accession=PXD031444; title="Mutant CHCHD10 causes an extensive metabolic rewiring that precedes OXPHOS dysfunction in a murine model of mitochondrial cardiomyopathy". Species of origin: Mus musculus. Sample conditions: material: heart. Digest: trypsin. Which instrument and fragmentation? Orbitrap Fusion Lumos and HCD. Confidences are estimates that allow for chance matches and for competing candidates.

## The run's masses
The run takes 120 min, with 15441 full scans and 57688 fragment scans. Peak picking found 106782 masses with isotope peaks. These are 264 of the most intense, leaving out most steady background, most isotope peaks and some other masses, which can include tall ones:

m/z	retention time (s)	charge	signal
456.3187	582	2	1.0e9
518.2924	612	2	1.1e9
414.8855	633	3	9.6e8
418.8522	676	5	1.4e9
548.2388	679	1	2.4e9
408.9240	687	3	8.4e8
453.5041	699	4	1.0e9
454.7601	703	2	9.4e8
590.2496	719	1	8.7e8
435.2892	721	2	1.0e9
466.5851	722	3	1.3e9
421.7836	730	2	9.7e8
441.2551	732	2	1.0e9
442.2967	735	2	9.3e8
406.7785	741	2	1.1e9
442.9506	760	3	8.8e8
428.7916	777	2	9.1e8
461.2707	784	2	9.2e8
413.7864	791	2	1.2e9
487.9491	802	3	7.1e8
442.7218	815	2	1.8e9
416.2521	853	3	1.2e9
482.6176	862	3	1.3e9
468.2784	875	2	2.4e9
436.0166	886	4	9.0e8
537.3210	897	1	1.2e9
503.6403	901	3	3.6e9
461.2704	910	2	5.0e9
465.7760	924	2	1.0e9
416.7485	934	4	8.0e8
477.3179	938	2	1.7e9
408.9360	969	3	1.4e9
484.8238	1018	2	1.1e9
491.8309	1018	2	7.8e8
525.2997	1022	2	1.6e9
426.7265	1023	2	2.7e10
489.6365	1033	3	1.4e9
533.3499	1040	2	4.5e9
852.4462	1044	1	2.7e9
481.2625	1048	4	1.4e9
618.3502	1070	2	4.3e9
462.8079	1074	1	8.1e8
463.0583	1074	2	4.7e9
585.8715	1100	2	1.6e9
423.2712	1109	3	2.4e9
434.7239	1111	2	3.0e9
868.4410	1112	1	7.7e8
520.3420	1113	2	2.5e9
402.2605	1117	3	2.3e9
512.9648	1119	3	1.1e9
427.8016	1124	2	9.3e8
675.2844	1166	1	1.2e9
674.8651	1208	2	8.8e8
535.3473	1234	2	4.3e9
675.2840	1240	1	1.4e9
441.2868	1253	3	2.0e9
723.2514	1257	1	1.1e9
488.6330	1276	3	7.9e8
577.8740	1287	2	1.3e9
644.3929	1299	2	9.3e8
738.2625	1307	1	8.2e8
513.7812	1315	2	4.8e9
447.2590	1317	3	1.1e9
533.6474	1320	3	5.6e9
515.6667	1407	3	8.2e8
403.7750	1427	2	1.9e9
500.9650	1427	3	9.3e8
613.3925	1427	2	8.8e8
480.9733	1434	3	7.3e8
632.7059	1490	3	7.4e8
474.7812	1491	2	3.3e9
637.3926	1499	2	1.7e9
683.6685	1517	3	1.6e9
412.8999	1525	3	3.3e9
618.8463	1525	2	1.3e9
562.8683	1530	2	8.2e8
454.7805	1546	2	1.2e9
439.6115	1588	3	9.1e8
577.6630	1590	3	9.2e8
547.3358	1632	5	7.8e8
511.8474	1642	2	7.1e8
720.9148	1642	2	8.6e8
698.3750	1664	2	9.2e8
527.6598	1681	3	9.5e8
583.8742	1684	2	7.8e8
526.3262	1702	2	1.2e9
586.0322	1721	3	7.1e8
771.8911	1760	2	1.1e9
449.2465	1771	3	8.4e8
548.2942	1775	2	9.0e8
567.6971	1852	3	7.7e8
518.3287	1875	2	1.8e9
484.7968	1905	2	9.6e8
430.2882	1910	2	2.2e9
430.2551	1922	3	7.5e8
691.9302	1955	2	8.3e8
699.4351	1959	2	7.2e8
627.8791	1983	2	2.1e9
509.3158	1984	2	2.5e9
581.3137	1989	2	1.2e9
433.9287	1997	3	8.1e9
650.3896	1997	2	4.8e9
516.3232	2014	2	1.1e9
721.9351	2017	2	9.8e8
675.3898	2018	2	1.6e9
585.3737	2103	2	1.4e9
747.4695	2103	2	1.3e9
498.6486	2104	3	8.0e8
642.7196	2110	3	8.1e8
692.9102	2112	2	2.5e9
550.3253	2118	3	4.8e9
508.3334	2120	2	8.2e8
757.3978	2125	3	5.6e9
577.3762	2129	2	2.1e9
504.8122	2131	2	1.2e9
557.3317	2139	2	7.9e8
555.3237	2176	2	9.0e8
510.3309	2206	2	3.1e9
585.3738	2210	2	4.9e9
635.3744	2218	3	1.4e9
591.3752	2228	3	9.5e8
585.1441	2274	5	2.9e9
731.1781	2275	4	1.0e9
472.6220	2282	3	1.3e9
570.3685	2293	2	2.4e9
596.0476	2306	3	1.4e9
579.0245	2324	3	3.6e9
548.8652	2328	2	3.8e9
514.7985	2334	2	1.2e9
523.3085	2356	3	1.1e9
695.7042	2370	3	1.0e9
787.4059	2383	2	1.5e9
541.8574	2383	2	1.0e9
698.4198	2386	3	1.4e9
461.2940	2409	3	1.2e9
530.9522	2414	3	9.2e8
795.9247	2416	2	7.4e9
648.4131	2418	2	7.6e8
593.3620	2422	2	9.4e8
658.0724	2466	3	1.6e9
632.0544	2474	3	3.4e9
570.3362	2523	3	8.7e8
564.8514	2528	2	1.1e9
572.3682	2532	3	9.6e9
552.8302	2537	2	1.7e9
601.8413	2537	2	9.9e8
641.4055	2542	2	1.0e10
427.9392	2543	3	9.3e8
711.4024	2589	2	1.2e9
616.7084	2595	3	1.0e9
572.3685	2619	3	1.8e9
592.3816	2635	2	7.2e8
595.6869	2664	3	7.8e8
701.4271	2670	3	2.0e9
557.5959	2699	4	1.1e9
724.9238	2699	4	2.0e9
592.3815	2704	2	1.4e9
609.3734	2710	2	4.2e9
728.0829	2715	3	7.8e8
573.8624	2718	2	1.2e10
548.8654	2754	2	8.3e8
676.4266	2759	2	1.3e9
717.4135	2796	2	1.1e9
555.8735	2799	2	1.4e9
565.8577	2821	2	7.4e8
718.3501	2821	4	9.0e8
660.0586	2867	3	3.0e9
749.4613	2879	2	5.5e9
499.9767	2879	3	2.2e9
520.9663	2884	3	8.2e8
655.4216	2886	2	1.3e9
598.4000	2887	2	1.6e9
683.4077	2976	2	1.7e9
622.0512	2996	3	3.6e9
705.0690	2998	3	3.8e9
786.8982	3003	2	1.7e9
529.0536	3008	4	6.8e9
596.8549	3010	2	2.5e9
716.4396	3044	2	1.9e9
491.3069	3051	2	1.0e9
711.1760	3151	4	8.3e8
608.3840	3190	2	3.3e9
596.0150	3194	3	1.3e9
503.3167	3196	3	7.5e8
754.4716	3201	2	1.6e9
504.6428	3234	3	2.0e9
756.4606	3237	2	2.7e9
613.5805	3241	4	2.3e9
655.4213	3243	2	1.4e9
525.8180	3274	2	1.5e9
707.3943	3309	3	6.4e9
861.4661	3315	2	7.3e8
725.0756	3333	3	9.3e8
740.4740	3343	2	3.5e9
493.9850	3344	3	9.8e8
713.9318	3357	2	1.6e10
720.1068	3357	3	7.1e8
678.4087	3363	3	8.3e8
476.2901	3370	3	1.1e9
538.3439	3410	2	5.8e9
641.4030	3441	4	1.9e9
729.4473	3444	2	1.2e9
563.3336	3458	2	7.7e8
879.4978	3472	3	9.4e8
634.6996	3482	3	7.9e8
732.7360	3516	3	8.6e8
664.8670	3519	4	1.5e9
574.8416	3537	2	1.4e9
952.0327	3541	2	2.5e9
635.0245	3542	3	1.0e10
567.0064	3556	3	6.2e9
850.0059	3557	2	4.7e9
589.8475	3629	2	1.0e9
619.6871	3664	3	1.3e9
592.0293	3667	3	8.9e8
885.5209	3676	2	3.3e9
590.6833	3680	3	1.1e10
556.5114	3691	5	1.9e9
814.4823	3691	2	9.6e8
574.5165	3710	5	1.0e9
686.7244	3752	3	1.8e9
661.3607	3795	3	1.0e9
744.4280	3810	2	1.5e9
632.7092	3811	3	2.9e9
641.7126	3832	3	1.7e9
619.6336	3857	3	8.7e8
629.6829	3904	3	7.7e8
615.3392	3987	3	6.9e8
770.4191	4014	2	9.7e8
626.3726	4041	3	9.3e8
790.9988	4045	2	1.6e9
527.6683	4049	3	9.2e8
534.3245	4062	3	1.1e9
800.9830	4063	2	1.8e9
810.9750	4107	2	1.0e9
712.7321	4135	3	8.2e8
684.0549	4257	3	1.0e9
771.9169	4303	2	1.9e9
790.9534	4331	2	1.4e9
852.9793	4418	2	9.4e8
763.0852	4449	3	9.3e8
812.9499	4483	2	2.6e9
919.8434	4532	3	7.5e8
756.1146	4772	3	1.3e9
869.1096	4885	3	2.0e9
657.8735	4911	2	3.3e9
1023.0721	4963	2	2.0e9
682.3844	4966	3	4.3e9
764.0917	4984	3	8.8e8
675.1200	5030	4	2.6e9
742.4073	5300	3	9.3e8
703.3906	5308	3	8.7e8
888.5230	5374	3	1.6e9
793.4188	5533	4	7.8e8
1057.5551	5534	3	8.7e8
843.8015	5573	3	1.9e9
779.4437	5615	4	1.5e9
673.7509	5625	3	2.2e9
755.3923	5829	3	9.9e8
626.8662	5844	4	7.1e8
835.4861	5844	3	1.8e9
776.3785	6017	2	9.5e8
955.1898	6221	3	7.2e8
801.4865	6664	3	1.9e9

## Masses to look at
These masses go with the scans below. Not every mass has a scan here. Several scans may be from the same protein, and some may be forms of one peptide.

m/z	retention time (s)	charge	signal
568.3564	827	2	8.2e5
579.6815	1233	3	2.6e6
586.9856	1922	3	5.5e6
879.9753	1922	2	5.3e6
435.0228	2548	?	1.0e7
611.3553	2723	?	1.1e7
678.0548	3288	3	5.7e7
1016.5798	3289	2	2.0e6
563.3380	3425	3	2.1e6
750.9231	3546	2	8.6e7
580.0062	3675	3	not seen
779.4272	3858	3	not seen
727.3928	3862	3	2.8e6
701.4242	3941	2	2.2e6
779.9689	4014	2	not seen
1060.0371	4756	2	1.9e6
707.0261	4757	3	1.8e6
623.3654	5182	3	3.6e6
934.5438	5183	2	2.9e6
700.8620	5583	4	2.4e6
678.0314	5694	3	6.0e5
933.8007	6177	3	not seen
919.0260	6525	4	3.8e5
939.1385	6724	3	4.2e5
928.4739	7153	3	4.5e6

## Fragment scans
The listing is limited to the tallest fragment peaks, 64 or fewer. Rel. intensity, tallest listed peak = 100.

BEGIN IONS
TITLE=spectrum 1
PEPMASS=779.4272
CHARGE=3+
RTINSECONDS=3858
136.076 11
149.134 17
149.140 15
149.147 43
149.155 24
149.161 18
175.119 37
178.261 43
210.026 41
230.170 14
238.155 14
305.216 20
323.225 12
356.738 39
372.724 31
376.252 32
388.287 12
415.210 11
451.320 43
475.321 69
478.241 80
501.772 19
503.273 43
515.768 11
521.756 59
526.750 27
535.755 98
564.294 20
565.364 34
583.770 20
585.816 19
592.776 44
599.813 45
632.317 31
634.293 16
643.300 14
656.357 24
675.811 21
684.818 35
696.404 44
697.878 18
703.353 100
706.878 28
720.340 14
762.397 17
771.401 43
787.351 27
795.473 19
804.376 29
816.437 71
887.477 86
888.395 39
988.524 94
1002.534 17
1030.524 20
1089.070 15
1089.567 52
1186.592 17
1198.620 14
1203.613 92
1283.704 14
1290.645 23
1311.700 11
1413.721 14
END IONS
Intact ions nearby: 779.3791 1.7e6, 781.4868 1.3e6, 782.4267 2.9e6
Match: [TMTpro]-RYEGGYPALTEVMNK[TMTpro] (very strong)
Fragment matches:
136.08  Y immonium
305.22  whole tag
451.32  y1
515.77  b6(2+)
564.29  b7(2+)
565.36  y2
599.81  b8(2+)
656.36  b9(2+)
696.40  y3
697.88  b10-H2O(2+)
706.88  b10(2+)
762.40  b11-H2O(2+)
771.40  b11(2+)
795.47  y4
1002.53  a6
1030.52  b6
1198.62  b8
1283.70  a9
1311.70  b9

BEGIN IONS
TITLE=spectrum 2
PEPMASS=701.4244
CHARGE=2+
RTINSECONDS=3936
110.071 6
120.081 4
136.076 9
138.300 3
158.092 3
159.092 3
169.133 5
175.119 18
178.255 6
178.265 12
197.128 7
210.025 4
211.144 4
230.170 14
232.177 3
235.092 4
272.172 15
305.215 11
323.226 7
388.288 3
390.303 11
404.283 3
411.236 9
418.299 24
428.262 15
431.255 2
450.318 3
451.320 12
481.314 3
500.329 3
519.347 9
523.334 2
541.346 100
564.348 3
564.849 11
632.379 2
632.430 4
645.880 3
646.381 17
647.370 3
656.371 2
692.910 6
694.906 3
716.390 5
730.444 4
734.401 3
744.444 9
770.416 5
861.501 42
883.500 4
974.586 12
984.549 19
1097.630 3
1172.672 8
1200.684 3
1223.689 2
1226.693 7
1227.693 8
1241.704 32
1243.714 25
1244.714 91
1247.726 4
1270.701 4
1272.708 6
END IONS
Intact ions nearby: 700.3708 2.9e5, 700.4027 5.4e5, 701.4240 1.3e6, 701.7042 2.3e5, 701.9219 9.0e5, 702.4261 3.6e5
Match: [TMTpro]-ITINDLPVGR (strong)
Fragment matches:
158.09  y1-NH3
169.13  int(PV-CO)
175.12  y1
197.13  int(PV)
211.14  int(LP)
305.22  whole tag
390.30  a1
411.24  y4-NH3
418.30  b1
428.26  y4
519.35  b2
541.35  y5
632.43  b3
656.37  y6
692.91  p-NH3(2+)
770.42  y7
861.50  b5
883.50  y8
974.59  b6
984.55  y9

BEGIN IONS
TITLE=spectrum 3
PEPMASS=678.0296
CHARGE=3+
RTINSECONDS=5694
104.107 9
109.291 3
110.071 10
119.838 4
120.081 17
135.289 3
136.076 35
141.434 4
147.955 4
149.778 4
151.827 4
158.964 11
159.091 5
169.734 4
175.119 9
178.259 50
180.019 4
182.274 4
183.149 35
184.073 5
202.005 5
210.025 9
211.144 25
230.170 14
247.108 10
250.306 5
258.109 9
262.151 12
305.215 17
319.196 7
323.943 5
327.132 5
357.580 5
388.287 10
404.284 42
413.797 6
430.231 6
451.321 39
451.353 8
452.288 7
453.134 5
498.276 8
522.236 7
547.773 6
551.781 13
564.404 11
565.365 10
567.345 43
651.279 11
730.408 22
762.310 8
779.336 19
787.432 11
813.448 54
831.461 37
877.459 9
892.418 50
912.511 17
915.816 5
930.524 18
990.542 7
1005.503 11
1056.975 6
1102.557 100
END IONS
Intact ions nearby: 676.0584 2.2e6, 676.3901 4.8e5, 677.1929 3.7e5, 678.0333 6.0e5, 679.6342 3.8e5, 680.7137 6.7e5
Match: [TMTpro]-VYYTVPLIQEMESR (very strong)
Fragment matches:
136.08  Y immonium
175.12  y1
183.15  int(PL-CO)
211.14  int(PL)
258.11  int(QE)
262.15  y2
305.22  whole tag
327.13  int(YY)
404.28  b1
452.29  int(PLIQ)
522.24  y4
551.78  y9(2+)
567.35  b2
651.28  y5
730.41  b3
762.31  y6-NH3
779.34  y6
813.45  b4-H2O
831.46  b4
892.42  y7
912.51  b5-H2O
930.52  b5
1005.50  y8
1102.56  y9

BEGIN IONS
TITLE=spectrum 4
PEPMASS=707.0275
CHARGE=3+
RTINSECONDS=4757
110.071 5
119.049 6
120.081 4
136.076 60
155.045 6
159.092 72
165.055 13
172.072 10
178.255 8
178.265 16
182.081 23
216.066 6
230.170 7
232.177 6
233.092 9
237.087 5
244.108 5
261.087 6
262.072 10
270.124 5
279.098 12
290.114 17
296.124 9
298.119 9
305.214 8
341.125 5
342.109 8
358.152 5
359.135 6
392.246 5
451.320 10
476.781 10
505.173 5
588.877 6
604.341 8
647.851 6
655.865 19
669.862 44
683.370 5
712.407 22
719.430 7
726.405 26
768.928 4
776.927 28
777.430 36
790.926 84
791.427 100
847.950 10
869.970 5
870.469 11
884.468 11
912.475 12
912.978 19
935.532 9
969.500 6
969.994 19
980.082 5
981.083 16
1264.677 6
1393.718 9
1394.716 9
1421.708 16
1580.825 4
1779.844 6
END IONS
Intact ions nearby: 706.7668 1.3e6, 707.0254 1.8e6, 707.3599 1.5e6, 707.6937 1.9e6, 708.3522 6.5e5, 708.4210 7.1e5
Match: [TMTpro]-SYQLRPGTMIEWGNY (very strong)
Fragment matches:
136.08  Y immonium
159.09  W immonium
172.07  int(GN)
182.08  y1
244.11  int(WG)
279.10  y2-NH3
296.12  y2
305.21  whole tag
358.15  int(WGN)
392.25  b1
476.78  b5(2+)
604.34  b8(2+)
669.86  b9(2+)
683.37  b3
726.41  b10(2+)
790.93  b11(2+)
791.43  b11(2+)+i
912.48  b13(2+)
912.98  b13(2+)+i
935.53  b5-NH3
969.50  b14(2+)

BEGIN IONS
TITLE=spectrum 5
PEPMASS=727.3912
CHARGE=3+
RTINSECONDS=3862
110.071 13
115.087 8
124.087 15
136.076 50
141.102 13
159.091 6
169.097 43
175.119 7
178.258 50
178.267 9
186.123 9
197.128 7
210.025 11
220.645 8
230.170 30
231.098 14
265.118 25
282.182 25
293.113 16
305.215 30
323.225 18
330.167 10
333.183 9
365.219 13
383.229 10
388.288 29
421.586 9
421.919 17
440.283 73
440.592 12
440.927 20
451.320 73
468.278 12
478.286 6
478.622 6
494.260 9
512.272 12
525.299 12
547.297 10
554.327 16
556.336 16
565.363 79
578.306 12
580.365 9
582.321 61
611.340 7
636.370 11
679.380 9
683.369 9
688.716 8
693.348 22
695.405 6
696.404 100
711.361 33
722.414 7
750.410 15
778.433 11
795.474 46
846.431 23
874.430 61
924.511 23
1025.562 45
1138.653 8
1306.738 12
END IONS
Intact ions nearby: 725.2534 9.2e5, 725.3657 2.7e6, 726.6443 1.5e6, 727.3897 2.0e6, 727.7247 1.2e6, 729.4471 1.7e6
Compared with scan 1, the neutral mass is about 156.11 Da lighter. Recurring here: scan 1's y1, y2, y3 and y4. Shifted by that mass: that scan's b6 to 874.43 (b5 here).
Match: [TMTpro]-YEGGYPALTEVMNK[TMTpro] (very strong)
Fragment matches:
136.08  Y immonium
141.10  int(PA-CO)
169.10  int(PA)
231.10  int(TE)
282.18  int(PAL)
305.22  whole tag
330.17  int(TEV)
383.23  int(PALT)
440.28  a1
451.32  y1
468.28  b1
512.27  int(PALTE)
565.36  y2
611.34  int(PALTEV)
679.38  y3-NH3
683.37  a4
693.35  b4-H2O
696.40  y3
711.36  b4
795.47  y4
846.43  a5
874.43  b5
924.51  y5
1025.56  y6
1138.65  y7
1306.74  y9

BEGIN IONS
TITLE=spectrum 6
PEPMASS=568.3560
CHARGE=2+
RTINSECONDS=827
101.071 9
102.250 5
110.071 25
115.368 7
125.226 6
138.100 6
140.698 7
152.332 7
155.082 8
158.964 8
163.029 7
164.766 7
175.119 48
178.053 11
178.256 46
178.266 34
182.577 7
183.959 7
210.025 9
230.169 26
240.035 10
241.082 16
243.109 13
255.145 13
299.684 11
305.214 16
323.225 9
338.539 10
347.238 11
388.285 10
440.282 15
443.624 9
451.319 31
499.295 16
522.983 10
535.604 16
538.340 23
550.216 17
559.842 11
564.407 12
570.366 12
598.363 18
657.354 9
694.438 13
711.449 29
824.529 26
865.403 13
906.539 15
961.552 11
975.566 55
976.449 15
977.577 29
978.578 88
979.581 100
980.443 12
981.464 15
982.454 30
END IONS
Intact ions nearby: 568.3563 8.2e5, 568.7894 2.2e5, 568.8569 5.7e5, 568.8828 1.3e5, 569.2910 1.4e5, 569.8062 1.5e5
Match: [TMTpro]-GHVLLHR (weak)
Fragment matches:
110.07  H immonium
175.12  y1
305.21  whole tag
499.30  b2
538.34  y4
559.84  p-NH3(2+)
570.37  a3
598.36  b3
711.45  b4
824.53  b5

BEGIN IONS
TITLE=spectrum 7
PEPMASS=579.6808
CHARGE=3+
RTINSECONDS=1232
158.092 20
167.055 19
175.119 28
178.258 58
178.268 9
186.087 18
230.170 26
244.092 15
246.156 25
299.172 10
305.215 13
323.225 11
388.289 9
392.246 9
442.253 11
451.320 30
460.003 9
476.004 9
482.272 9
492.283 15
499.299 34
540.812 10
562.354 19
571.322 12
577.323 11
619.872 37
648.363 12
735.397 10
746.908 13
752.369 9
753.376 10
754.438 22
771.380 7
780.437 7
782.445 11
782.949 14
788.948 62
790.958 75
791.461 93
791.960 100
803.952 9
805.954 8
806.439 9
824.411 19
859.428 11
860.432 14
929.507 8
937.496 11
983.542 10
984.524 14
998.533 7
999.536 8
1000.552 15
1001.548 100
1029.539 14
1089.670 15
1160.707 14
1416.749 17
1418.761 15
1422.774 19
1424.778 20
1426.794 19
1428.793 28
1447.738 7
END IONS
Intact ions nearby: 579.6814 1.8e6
Match: [TMTpro]-SGQASAK[TMTpro]PNLR (very strong)
Fragment matches:
158.09  y1-NH3
175.12  y1
305.22  whole tag
392.25  b1
482.27  y4-NH3
499.30  y4
577.32  b3
619.87  b7(2+)
648.36  b4
735.40  b5
806.44  b6
1089.67  y7
1160.71  y8

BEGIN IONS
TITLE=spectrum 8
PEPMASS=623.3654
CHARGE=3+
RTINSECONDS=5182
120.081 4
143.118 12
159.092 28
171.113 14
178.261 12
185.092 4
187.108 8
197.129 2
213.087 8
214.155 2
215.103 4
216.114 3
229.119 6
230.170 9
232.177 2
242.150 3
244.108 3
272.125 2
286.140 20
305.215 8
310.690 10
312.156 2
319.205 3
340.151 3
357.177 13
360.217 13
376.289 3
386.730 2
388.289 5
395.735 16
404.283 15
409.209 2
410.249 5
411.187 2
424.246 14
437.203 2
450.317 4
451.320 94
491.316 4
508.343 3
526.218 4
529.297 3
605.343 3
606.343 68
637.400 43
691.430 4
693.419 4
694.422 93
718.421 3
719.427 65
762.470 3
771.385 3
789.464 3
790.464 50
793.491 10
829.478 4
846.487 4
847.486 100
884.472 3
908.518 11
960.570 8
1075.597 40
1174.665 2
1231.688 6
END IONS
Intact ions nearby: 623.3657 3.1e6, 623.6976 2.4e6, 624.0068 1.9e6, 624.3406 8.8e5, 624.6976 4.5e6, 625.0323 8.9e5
Match: [TMTpro]-VSDLAGLDVGWK[TMTpro] (very strong)
Fragment matches:
143.12  int(GL-CO)
159.09  W immonium
171.11  int(GL)
187.11  int(DV-CO)
215.10  int(DV)
216.11  int(GW-CO)
229.12  int(DL)
242.15  int(LAG)
244.11  int(GW)
272.13  int(DVG)
286.14  int(GLD)
305.22  whole tag
310.69  y2-NH3(2+)
319.21  y2(2+)
357.18  int(DLAG)
376.29  a1
404.28  b1
451.32  y1
491.32  b2
606.34  b3
637.40  y2
691.43  a4
694.42  y3
719.43  b4
762.47  a5
790.46  b5
793.49  y4
829.48  b6-H2O
847.49  b6
908.52  y5
960.57  b7
1075.60  b8
1174.67  b9
1231.69  b10

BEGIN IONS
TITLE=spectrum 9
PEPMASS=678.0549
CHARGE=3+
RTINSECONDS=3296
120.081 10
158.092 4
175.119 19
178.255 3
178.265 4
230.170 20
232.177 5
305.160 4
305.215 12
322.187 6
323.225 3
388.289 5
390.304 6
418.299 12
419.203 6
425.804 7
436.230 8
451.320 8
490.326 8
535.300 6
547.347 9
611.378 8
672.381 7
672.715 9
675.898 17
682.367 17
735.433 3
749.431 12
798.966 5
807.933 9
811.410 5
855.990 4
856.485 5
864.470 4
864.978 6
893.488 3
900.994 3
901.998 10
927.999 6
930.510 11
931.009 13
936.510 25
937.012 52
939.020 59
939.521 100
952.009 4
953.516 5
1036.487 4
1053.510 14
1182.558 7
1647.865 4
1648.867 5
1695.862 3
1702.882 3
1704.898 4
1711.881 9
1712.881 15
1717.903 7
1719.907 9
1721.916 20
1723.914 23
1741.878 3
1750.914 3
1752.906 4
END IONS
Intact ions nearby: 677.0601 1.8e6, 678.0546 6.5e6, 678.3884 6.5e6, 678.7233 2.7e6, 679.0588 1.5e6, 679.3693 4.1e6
Match: [TMTpro]-LK[TMTpro]ENQEFVNFR (very strong)
Fragment matches:
120.08  F immonium
158.09  y1-NH3
175.12  y1
305.16  y2-NH3
305.22  whole tag
322.19  y2
390.30  a1
418.30  b1
419.20  y3-NH3
425.80  b2(2+)
436.23  y3
490.33  b3(2+)
535.30  y4
547.35  b4(2+)
611.38  b5(2+)
672.38  p-NH3(3+)
672.72  p-NH3(3+)+i
675.90  b6(2+)
682.37  y5
749.43  b7(2+)
798.97  b8(2+)
807.93  y10(2+)
811.41  y6
855.99  b9(2+)
856.49  b9(2+)+i
1036.49  y8-NH3
1053.51  y8
1182.56  y9

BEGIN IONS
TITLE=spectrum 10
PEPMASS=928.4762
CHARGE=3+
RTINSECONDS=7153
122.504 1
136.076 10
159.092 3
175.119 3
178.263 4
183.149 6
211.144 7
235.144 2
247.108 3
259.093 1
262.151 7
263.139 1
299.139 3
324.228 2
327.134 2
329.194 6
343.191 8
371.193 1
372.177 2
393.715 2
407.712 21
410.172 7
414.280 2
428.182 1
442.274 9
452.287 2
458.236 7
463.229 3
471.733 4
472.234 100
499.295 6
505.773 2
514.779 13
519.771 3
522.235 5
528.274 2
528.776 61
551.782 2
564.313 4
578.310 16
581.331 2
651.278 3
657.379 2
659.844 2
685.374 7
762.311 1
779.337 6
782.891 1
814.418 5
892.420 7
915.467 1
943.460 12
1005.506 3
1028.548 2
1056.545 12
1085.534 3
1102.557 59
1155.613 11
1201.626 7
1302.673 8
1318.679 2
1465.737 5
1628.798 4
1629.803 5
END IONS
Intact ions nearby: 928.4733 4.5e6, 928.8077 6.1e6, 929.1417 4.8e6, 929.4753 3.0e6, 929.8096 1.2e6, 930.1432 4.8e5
Compared with scan 3, this peptide measures about 751.34 Da heavier. The peaks in common include that scan's y2, y4, y5, y6, y7, y8, y9 and y9(2+). Moved by the same mass: that scan's b1 to 1155.61 (b7 here), b2 to 1318.68 (b8 here).
Match: [TMTpro]-HGWEELVYYTVPLIQEMESR (very strong)
Fragment matches:
136.08  Y immonium
159.09  W immonium
175.12  y1
183.15  int(PL-CO)
211.14  int(PL)
235.14  int(VY-CO)
259.09  int(EE)
262.15  y2
263.14  int(VY)
299.14  int(YY-CO)
324.23  int(PLI)
327.13  int(YY)
343.19  b3(2+)
371.19  int(IQE)
372.18  int(EEL)
407.71  b4(2+)
410.17  int(YYT-H2O)
414.28  a1
428.18  int(YYT)
442.27  b1
452.29  int(PLIQ)
463.23  b5-H2O(2+)
472.23  b5(2+)
499.30  b2
519.77  b6-H2O(2+)
522.24  y4
528.78  b6(2+)
551.78  y9(2+)
578.31  b7(2+)
581.33  int(PLIQE)
651.28  y5
657.38  a3
659.84  b8(2+)
685.37  b3
762.31  y6-NH3
779.34  y6
782.89  b10-H2O(2+)
814.42  b4
892.42  y7
915.47  a5
943.46  b5
1005.51  y8
1028.55  a6
1056.55  b6
1085.53  y9-NH3
1102.56  y9
1155.61  b7
1201.63  y10
1302.67  y11
1318.68  b8
1465.74  y12
1628.80  y13
1629.80  y13+i

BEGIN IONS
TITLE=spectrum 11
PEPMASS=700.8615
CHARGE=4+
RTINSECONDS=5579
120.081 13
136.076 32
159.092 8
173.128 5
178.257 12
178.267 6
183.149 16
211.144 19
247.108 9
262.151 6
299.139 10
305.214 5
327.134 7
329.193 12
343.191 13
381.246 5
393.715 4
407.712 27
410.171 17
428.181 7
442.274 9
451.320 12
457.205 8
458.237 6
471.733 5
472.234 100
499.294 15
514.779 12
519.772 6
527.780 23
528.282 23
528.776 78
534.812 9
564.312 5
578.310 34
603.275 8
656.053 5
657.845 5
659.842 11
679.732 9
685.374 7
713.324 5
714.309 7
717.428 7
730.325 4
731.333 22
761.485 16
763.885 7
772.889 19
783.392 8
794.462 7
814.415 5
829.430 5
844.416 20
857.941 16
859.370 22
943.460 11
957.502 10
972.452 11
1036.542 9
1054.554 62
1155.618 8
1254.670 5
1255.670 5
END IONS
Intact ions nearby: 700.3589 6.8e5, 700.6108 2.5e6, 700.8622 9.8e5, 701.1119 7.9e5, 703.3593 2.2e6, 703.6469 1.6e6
Match: [TMTpro]-HGWEELVYYTVPLIQEM[Oxidation]ESR as its M+1 isotope (moderate); alternatively [TMTpro]-HGWEELVYYTVPLIQ[Deamidated]EM[Oxidation]ESR (very weak)
A deamidated peptide is hard to tell from a heavier isotope of the unmodified one.
Fragment matches (top candidate):
136.08  Y immonium
159.09  W immonium
183.15  int(PL-CO)
211.14  int(PL)
262.15  y2
299.14  int(YY-CO)
305.21  whole tag
327.13  int(YY)
343.19  b3(2+)
407.71  b4(2+)
410.17  int(YYT-H2O)
428.18  int(YYT)
442.27  b1
472.23  b5(2+)
499.29  b2
519.77  b6-H2O(2+)
528.78  b6(2+)
578.31  b7(2+)
603.28  y5-CH4SO
659.84  b8(2+)
685.37  b3
731.33  y6-CH4SO
814.42  b4
844.42  y7-CH4SO
943.46  b5
957.50  y8-CH4SO
1054.55  y9-CH4SO
1155.62  b7
1254.67  y11-CH4SO
1255.67  y11-CH4SO+i

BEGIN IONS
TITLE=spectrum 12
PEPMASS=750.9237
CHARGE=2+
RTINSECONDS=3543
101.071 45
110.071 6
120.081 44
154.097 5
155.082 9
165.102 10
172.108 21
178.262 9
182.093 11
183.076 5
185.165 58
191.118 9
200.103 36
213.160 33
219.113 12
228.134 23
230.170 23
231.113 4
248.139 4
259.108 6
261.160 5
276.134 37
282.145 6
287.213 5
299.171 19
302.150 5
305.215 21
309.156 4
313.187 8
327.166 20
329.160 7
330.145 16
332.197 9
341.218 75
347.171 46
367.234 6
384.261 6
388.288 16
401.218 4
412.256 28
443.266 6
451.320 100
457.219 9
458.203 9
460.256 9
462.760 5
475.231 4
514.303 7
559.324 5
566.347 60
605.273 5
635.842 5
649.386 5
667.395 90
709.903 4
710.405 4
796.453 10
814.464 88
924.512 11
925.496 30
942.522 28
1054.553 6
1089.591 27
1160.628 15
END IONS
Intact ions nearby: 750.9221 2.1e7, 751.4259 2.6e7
Match: LVQAFQFTDK[TMTpro] (very strong)
Fragment matches:
101.07  Q immonium
120.08  F immonium
172.11  int(QA-CO)
185.17  a2
191.12  int(AF-CO)
200.10  int(QA)
213.16  b2
219.11  int(AF)
228.13  int(VQ)
248.14  int(FQ-CO)
276.13  int(FQ)
299.17  int(VQA)
305.22  whole tag
341.22  b3
347.17  int(QAF)
384.26  a4
412.26  b4
451.32  y1
462.76  y5-H2O(2+)
475.23  int(QAFQ)
559.32  b5
566.35  y2
635.84  y8-H2O(2+)
649.39  y3-H2O
667.40  y3
796.45  y4-H2O
814.46  y4
924.51  y5-H2O
925.50  y5-NH3
942.52  y5
1089.59  y6
1160.63  y7

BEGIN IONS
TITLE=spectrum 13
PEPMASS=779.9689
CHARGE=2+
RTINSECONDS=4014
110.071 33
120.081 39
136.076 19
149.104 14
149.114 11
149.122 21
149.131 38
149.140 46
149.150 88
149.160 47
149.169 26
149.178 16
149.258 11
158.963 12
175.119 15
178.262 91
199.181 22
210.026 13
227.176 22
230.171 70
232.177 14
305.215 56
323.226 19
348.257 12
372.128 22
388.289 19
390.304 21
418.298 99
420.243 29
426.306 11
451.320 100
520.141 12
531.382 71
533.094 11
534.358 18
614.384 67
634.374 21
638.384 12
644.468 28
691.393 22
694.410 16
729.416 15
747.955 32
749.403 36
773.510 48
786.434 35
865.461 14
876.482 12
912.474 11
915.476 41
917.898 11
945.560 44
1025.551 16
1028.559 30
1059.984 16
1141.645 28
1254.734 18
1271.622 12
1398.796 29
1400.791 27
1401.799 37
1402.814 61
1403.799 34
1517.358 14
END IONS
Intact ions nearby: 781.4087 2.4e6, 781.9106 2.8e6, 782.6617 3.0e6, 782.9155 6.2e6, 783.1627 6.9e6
Match: [TMTpro]-LLIEGDYK[TMTpro] (very strong)
Fragment matches:
136.08  Y immonium
305.22  whole tag
390.30  a1
418.30  b1
451.32  y1
531.38  b2
614.38  y2
644.47  b3
729.42  y3
773.51  b4
786.43  y4
915.48  y5
945.56  b6
1028.56  y6
1141.65  y7

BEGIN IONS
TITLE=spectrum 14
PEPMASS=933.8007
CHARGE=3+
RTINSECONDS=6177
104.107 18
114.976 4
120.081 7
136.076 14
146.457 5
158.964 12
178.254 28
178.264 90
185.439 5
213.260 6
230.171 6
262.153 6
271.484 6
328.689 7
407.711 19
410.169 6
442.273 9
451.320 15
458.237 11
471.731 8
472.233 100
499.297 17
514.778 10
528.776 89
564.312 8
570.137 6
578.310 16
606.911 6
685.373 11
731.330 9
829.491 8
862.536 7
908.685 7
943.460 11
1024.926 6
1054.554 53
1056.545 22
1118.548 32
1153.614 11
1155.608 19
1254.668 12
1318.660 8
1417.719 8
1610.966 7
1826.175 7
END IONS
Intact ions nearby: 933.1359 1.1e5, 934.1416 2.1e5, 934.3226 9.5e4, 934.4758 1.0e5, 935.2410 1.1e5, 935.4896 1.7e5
Against scan 10, the neutral mass is about 15.97 Da heavier. Recurring here: scan 10's b4(2+), b5, b5(2+), b6, b6(2+), b7, b7(2+) and y2. Moved by the same mass: scan 10's y9 to 1118.55.
Match: [TMTpro]-HGWEELVYYTVPLIQEM[Oxidation]ESR (strong)
Fragment matches:
136.08  Y immonium
262.15  y2
407.71  b4(2+)
442.27  b1
472.23  b5(2+)
499.30  b2
528.78  b6(2+)
578.31  b7(2+)
685.37  b3
731.33  y6-CH4SO
943.46  b5
1054.55  y9-CH4SO
1056.55  b6
1118.55  y9
1153.61  y10-CH4SO
1155.61  b7
1254.67  y11-CH4SO

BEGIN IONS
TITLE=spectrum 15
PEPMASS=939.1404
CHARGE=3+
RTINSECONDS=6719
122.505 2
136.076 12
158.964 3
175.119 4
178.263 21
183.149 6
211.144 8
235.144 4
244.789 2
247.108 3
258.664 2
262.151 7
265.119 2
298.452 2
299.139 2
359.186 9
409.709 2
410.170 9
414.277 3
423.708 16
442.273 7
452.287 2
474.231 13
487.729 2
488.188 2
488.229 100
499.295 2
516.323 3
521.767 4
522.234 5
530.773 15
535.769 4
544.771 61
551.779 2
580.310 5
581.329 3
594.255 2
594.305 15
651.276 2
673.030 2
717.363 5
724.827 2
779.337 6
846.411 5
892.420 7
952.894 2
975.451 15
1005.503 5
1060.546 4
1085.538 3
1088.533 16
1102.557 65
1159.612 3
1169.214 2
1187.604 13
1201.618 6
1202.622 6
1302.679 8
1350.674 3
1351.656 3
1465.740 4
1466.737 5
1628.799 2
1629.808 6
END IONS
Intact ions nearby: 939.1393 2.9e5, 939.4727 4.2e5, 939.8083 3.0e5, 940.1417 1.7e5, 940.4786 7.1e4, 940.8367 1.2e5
Compared with scan 10, the neutral mass is about 31.99 Da heavier. Recurring here: scan 10's y7, y8, y9, y9(2+), y10, y11, y12 and y13. Moved by the same mass, divided by the ion's charge: scan 10's b3 to 717.36, b3(2+) to 359.19, b4 to 846.41, b4(2+) to 423.71, b5 to 975.45.
Match: [TMTpro]-HGW[Dioxidation]EELVYYTVPLIQEMESR (strong)
Fragment matches:
136.08  Y immonium
175.12  y1
183.15  int(PL-CO)
211.14  int(PL)
247.11  int(YT-H2O)
262.15  y2
265.12  int(YT)
359.19  b3(2+)
414.28  a1
423.71  b4(2+)
442.27  b1
452.29  int(PLIQ)
488.23  b5(2+)
499.30  b2
522.23  y4
535.77  b6-H2O(2+)
544.77  b6(2+)
551.78  y9(2+)
581.33  int(PLIQE)
594.31  b7(2+)
651.28  y5
717.36  b3
779.34  y6
846.41  b4
892.42  y7
975.45  b5
1005.50  y8
1060.55  a6
1085.54  y9-NH3
1088.53  b6
1102.56  y9
1159.61  a7
1187.60  b7
1201.62  y10
1202.62  y10+i
1302.68  y11
1350.67  b8
1465.74  y12
1466.74  y12+i
1628.80  y13

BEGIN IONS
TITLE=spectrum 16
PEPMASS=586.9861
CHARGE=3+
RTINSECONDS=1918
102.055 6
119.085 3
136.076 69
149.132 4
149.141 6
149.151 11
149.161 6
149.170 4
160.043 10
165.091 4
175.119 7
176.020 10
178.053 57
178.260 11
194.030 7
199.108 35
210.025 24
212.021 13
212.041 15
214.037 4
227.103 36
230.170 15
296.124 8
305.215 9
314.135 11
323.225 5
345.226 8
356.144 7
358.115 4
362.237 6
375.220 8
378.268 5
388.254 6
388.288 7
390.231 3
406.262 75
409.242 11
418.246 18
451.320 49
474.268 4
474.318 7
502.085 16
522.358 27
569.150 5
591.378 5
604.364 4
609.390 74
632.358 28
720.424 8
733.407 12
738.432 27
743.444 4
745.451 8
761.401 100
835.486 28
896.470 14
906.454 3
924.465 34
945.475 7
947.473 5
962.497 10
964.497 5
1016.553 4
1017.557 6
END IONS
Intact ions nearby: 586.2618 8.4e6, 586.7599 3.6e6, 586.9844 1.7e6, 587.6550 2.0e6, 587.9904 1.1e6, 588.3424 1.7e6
Match: [TMTpro]-TPEEYPESAK[TMTpro] (very strong)
Fragment matches:
102.06  E immonium
136.08  Y immonium
199.11  int(PE-CO)
227.10  int(PE)
296.12  int(PES-H2O)
305.22  whole tag
314.14  int(PES)
356.14  int(PEE)
378.27  a1
406.26  b1
409.24  y5-H2O(2+)
418.25  y5(2+)
451.32  y1
522.36  y2
591.38  y3-H2O
604.36  a3
609.39  y3
632.36  b3
720.42  y4-H2O
733.41  a4
738.43  y4
761.40  b4
835.49  y5
896.47  a5
906.45  b5-H2O
924.47  b5

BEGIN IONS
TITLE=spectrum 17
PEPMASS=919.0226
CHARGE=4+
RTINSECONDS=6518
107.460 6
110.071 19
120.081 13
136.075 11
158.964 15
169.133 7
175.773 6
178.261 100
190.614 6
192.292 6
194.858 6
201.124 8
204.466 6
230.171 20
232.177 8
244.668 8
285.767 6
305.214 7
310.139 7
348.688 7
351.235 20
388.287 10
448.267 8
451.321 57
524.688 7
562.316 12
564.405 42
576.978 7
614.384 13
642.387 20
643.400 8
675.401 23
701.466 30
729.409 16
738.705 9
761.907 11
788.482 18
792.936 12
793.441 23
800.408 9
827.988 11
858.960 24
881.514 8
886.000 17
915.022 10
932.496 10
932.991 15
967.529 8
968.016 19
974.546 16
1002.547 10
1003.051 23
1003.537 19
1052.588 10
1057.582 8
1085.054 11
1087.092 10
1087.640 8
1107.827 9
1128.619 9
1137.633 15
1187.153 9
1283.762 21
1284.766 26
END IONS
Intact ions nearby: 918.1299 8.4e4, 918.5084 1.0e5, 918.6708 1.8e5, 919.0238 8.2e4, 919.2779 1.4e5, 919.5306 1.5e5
Match: [TMTpro]-GAEILADTFK[TMTpro]DYAVSTVPVADSLHLK[TMTpro] (strong)
Fragment matches:
110.07  H immonium
120.08  F immonium
136.08  Y immonium
305.21  whole tag
351.24  y3(2+)
451.32  y1
562.32  b3
564.41  y2
642.39  y9(2+)
675.40  b4
701.47  y3
788.48  b5
827.99  b10(2+)
974.55  b7
1002.55  b13(2+)
1003.05  b13(2+)+i
1057.58  b8-H2O
1087.09  b15-NH3(2+)
1087.64  y7
1187.15  b17-NH3(2+)
1283.76  y9
1284.77  y9+i

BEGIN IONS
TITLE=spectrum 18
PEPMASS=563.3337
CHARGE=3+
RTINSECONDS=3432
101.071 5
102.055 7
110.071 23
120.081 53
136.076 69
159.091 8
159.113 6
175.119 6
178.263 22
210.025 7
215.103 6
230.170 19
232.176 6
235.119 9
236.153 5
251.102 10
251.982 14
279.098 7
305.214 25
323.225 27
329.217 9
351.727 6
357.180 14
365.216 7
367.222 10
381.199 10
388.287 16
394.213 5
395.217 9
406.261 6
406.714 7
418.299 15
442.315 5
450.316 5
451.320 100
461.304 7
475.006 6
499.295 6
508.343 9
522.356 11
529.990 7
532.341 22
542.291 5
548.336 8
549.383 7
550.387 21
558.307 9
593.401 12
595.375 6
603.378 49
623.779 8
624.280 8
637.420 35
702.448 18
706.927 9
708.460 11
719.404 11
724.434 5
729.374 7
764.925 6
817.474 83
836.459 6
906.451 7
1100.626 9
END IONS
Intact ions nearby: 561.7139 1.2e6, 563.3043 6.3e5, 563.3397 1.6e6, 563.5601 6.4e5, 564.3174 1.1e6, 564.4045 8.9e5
Match: [TMTpro]-INAVDYASVK[TMTpro] (very strong)
Fragment matches:
136.08  Y immonium
215.10  int(VD)
251.10  int(DY-CO)
279.10  int(DY)
305.21  whole tag
418.30  b1
451.32  y1
532.34  b2
550.39  y2
603.38  b3
637.42  y3
702.45  b4
708.46  y4
817.47  b5

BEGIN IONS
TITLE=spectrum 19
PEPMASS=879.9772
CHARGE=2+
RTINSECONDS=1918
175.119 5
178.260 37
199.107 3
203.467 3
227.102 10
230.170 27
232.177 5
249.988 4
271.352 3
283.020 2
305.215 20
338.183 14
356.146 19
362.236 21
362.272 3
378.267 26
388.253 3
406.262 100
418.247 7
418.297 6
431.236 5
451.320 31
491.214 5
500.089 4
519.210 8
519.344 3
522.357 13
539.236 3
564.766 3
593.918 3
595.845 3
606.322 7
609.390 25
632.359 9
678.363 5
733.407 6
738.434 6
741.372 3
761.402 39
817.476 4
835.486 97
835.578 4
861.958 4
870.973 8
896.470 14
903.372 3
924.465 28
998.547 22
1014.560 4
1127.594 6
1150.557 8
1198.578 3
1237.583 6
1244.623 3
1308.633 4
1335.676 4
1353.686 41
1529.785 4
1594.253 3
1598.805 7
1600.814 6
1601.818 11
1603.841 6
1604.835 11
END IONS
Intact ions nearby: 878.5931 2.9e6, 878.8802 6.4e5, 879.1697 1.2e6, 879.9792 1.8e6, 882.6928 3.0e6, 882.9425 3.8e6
The same neutral mass as scan 16, in a different charge state and at about the same time. The peaks in common include that scan's b4, b5, y1, y2, y3, y4, y5 and y5(2+).
Match: [TMTpro]-TPEEYPESAK[TMTpro] (very strong)
Fragment matches:
199.11  int(PE-CO)
227.10  int(PE)
305.22  whole tag
356.15  int(PEE)
378.27  a1
406.26  b1
418.25  y5(2+)
451.32  y1
519.21  int(PEEY)
522.36  y2
609.39  y3
632.36  b3
733.41  a4
738.43  y4
761.40  b4
817.48  y5-H2O
835.49  y5
870.97  p-H2O(2+)
896.47  a5
924.47  b5
998.55  y6
1127.59  y7
1150.56  b7
1237.58  b8
1308.63  b9
1335.68  y9-H2O
1353.69  y9

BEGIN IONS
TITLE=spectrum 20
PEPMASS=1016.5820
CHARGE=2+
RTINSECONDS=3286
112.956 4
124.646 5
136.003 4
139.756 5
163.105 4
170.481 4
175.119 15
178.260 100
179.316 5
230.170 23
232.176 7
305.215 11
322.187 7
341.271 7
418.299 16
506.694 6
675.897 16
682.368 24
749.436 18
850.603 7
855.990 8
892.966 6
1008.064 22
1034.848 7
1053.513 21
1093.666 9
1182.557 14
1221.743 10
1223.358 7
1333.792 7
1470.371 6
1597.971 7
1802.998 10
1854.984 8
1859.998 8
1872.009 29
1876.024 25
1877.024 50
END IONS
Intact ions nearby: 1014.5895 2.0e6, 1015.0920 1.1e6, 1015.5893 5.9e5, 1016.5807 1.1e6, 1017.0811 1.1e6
The same neutral mass as scan 9, in a different charge state and at about the same time. Recurring here: scan 9's b6(2+), b7(2+), b9(2+), y1, y2, y5, y8 and y9.
Match: [TMTpro]-LK[TMTpro]ENQEFVNFR (very strong)
Fragment matches:
175.12  y1
305.22  whole tag
322.19  y2
418.30  b1
675.90  b6(2+)
682.37  y5
749.44  b7(2+)
850.60  b2
855.99  b9(2+)
1008.06  p-NH3(2+)
1053.51  y8
1182.56  y9
1221.74  b5

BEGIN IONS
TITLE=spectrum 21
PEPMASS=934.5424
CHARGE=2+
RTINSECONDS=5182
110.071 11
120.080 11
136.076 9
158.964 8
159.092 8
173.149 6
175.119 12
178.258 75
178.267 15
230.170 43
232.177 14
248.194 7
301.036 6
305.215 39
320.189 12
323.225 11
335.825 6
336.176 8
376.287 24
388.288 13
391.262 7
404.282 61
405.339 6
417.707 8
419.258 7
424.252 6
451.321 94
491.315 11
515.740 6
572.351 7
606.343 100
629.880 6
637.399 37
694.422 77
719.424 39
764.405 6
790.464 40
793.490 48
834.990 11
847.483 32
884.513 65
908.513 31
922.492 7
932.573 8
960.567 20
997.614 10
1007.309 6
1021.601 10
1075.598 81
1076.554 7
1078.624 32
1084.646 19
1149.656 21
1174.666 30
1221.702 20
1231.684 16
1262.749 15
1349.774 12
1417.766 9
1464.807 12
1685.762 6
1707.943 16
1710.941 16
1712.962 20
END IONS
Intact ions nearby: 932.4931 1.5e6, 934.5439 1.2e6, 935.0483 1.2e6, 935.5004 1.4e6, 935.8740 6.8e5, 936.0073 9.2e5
The same neutral mass as scan 8, in a different charge state and at about the same time. Shared peaks include that scan's b8, b9, b10, y1, y2, y3, y4 and y5.
Match: [TMTpro]-VSDLAGLDVGWK[TMTpro] (very strong)
Fragment matches:
159.09  W immonium
305.22  whole tag
376.29  a1
404.28  b1
451.32  y1
491.32  b2
606.34  b3
637.40  y2
694.42  y3
719.42  b4
790.46  b5
793.49  y4
847.48  b6
908.51  y5
932.57  a7
960.57  b7
1021.60  y6
1075.60  b8
1078.62  y7
1149.66  y8
1174.67  b9
1231.68  b10
1262.75  y9
1417.77  b11
1464.81  y11

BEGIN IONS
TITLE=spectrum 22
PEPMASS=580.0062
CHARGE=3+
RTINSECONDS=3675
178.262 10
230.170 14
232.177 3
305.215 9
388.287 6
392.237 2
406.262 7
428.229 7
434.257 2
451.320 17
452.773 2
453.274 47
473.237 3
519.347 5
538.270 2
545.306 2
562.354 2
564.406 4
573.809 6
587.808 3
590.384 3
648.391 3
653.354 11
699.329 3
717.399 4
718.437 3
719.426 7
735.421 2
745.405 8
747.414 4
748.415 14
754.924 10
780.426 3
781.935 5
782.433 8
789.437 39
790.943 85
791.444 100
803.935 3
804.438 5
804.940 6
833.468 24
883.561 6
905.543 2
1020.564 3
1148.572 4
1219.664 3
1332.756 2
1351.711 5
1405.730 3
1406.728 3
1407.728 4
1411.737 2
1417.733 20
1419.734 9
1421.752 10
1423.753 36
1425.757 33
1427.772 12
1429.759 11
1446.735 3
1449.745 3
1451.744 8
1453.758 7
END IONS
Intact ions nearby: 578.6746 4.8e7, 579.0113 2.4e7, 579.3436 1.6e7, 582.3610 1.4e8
Match: no reliable match

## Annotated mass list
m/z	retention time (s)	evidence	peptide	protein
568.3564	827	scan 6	[TMTpro]-GHVLLHR (uncertain)	Ddah1, if the peptide is right
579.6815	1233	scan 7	[TMTpro]-SGQASAK[TMTpro]PNLR	Ehhadh
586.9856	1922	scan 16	[TMTpro]-TPEEYPESAK[TMTpro]	Ddah1
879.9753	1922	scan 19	[TMTpro]-TPEEYPESAK[TMTpro]	Ddah1
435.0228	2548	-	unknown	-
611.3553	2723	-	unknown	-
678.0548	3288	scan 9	[TMTpro]-LK[TMTpro]ENQEFVNFR	Nipsnap2
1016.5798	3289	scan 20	[TMTpro]-LK[TMTpro]ENQEFVNFR	Nipsnap2
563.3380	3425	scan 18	[TMTpro]-INAVDYASVK[TMTpro]	Abhd14b
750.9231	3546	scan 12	LVQAFQFTDK[TMTpro]	Prdx1
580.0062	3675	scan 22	unknown	-
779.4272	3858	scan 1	[TMTpro]-RYEGGYPALTEVMNK[TMTpro]	Nipsnap2
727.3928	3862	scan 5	[TMTpro]-YEGGYPALTEVMNK[TMTpro]	Nipsnap2
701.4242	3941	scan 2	[TMTpro]-ITINDLPVGR	Prdx1 (or a close relative)
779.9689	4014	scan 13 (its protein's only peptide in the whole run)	[TMTpro]-LLIEGDYK[TMTpro]	Gvin1 (rests on one peptide)
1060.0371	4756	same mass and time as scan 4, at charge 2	[TMTpro]-SYQLRPGTMIEWGNY	Nipsnap2
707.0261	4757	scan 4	[TMTpro]-SYQLRPGTMIEWGNY	Nipsnap2
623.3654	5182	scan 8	[TMTpro]-VSDLAGLDVGWK[TMTpro]	Ehhadh
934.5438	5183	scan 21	[TMTpro]-VSDLAGLDVGWK[TMTpro]	Ehhadh
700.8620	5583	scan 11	[TMTpro]-HGWEELVYYTVPLIQEM[Oxidation]ESR as its M+1 isotope (uncertain)	Nipsnap2, if the peptide is right
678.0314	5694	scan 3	[TMTpro]-VYYTVPLIQEMESR	Nipsnap2
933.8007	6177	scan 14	[TMTpro]-HGWEELVYYTVPLIQEM[Oxidation]ESR	Nipsnap2
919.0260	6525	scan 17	[TMTpro]-GAEILADTFK[TMTpro]DYAVSTVPVADSLHLK[TMTpro]	Ddah1
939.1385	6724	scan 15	[TMTpro]-HGW[Dioxidation]EELVYYTVPLIQEMESR	Nipsnap2
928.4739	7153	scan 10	[TMTpro]-HGWEELVYYTVPLIQEMESR	Nipsnap2

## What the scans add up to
- Scans 1, 3, 4, 5, 9, 10, 14, 15 and 20: 6 peptides of Protein NipSnap homolog 2 (Nipsnap2, O55126). These scans cover residues 124-149, 186-200 and 251-270 of its 281 residues. Scan 11 may belong here too.
- Scans 2 and 12: 2 peptides of Peroxiredoxin-1 (Prdx1, P35700). These scans cover residues 142-151 and 159-168 of its 199 residues. 1 of the peptides could also come from a close relative.
- Scans 7, 8 and 21: 2 peptides of Peroxisomal bifunctional enzyme (Ehhadh, Q9DBM2). These scans cover residues 349-359 and 516-527 of its 718 residues.
- Scans 16, 17 and 19: 2 peptides of N(G),N(G)-dimethylarginine dimethylaminohydrolase 1 (Ddah1, Q9CWS0). These scans cover residues 150-175 and 238-247 of its 285 residues. Scan 6 may belong here too.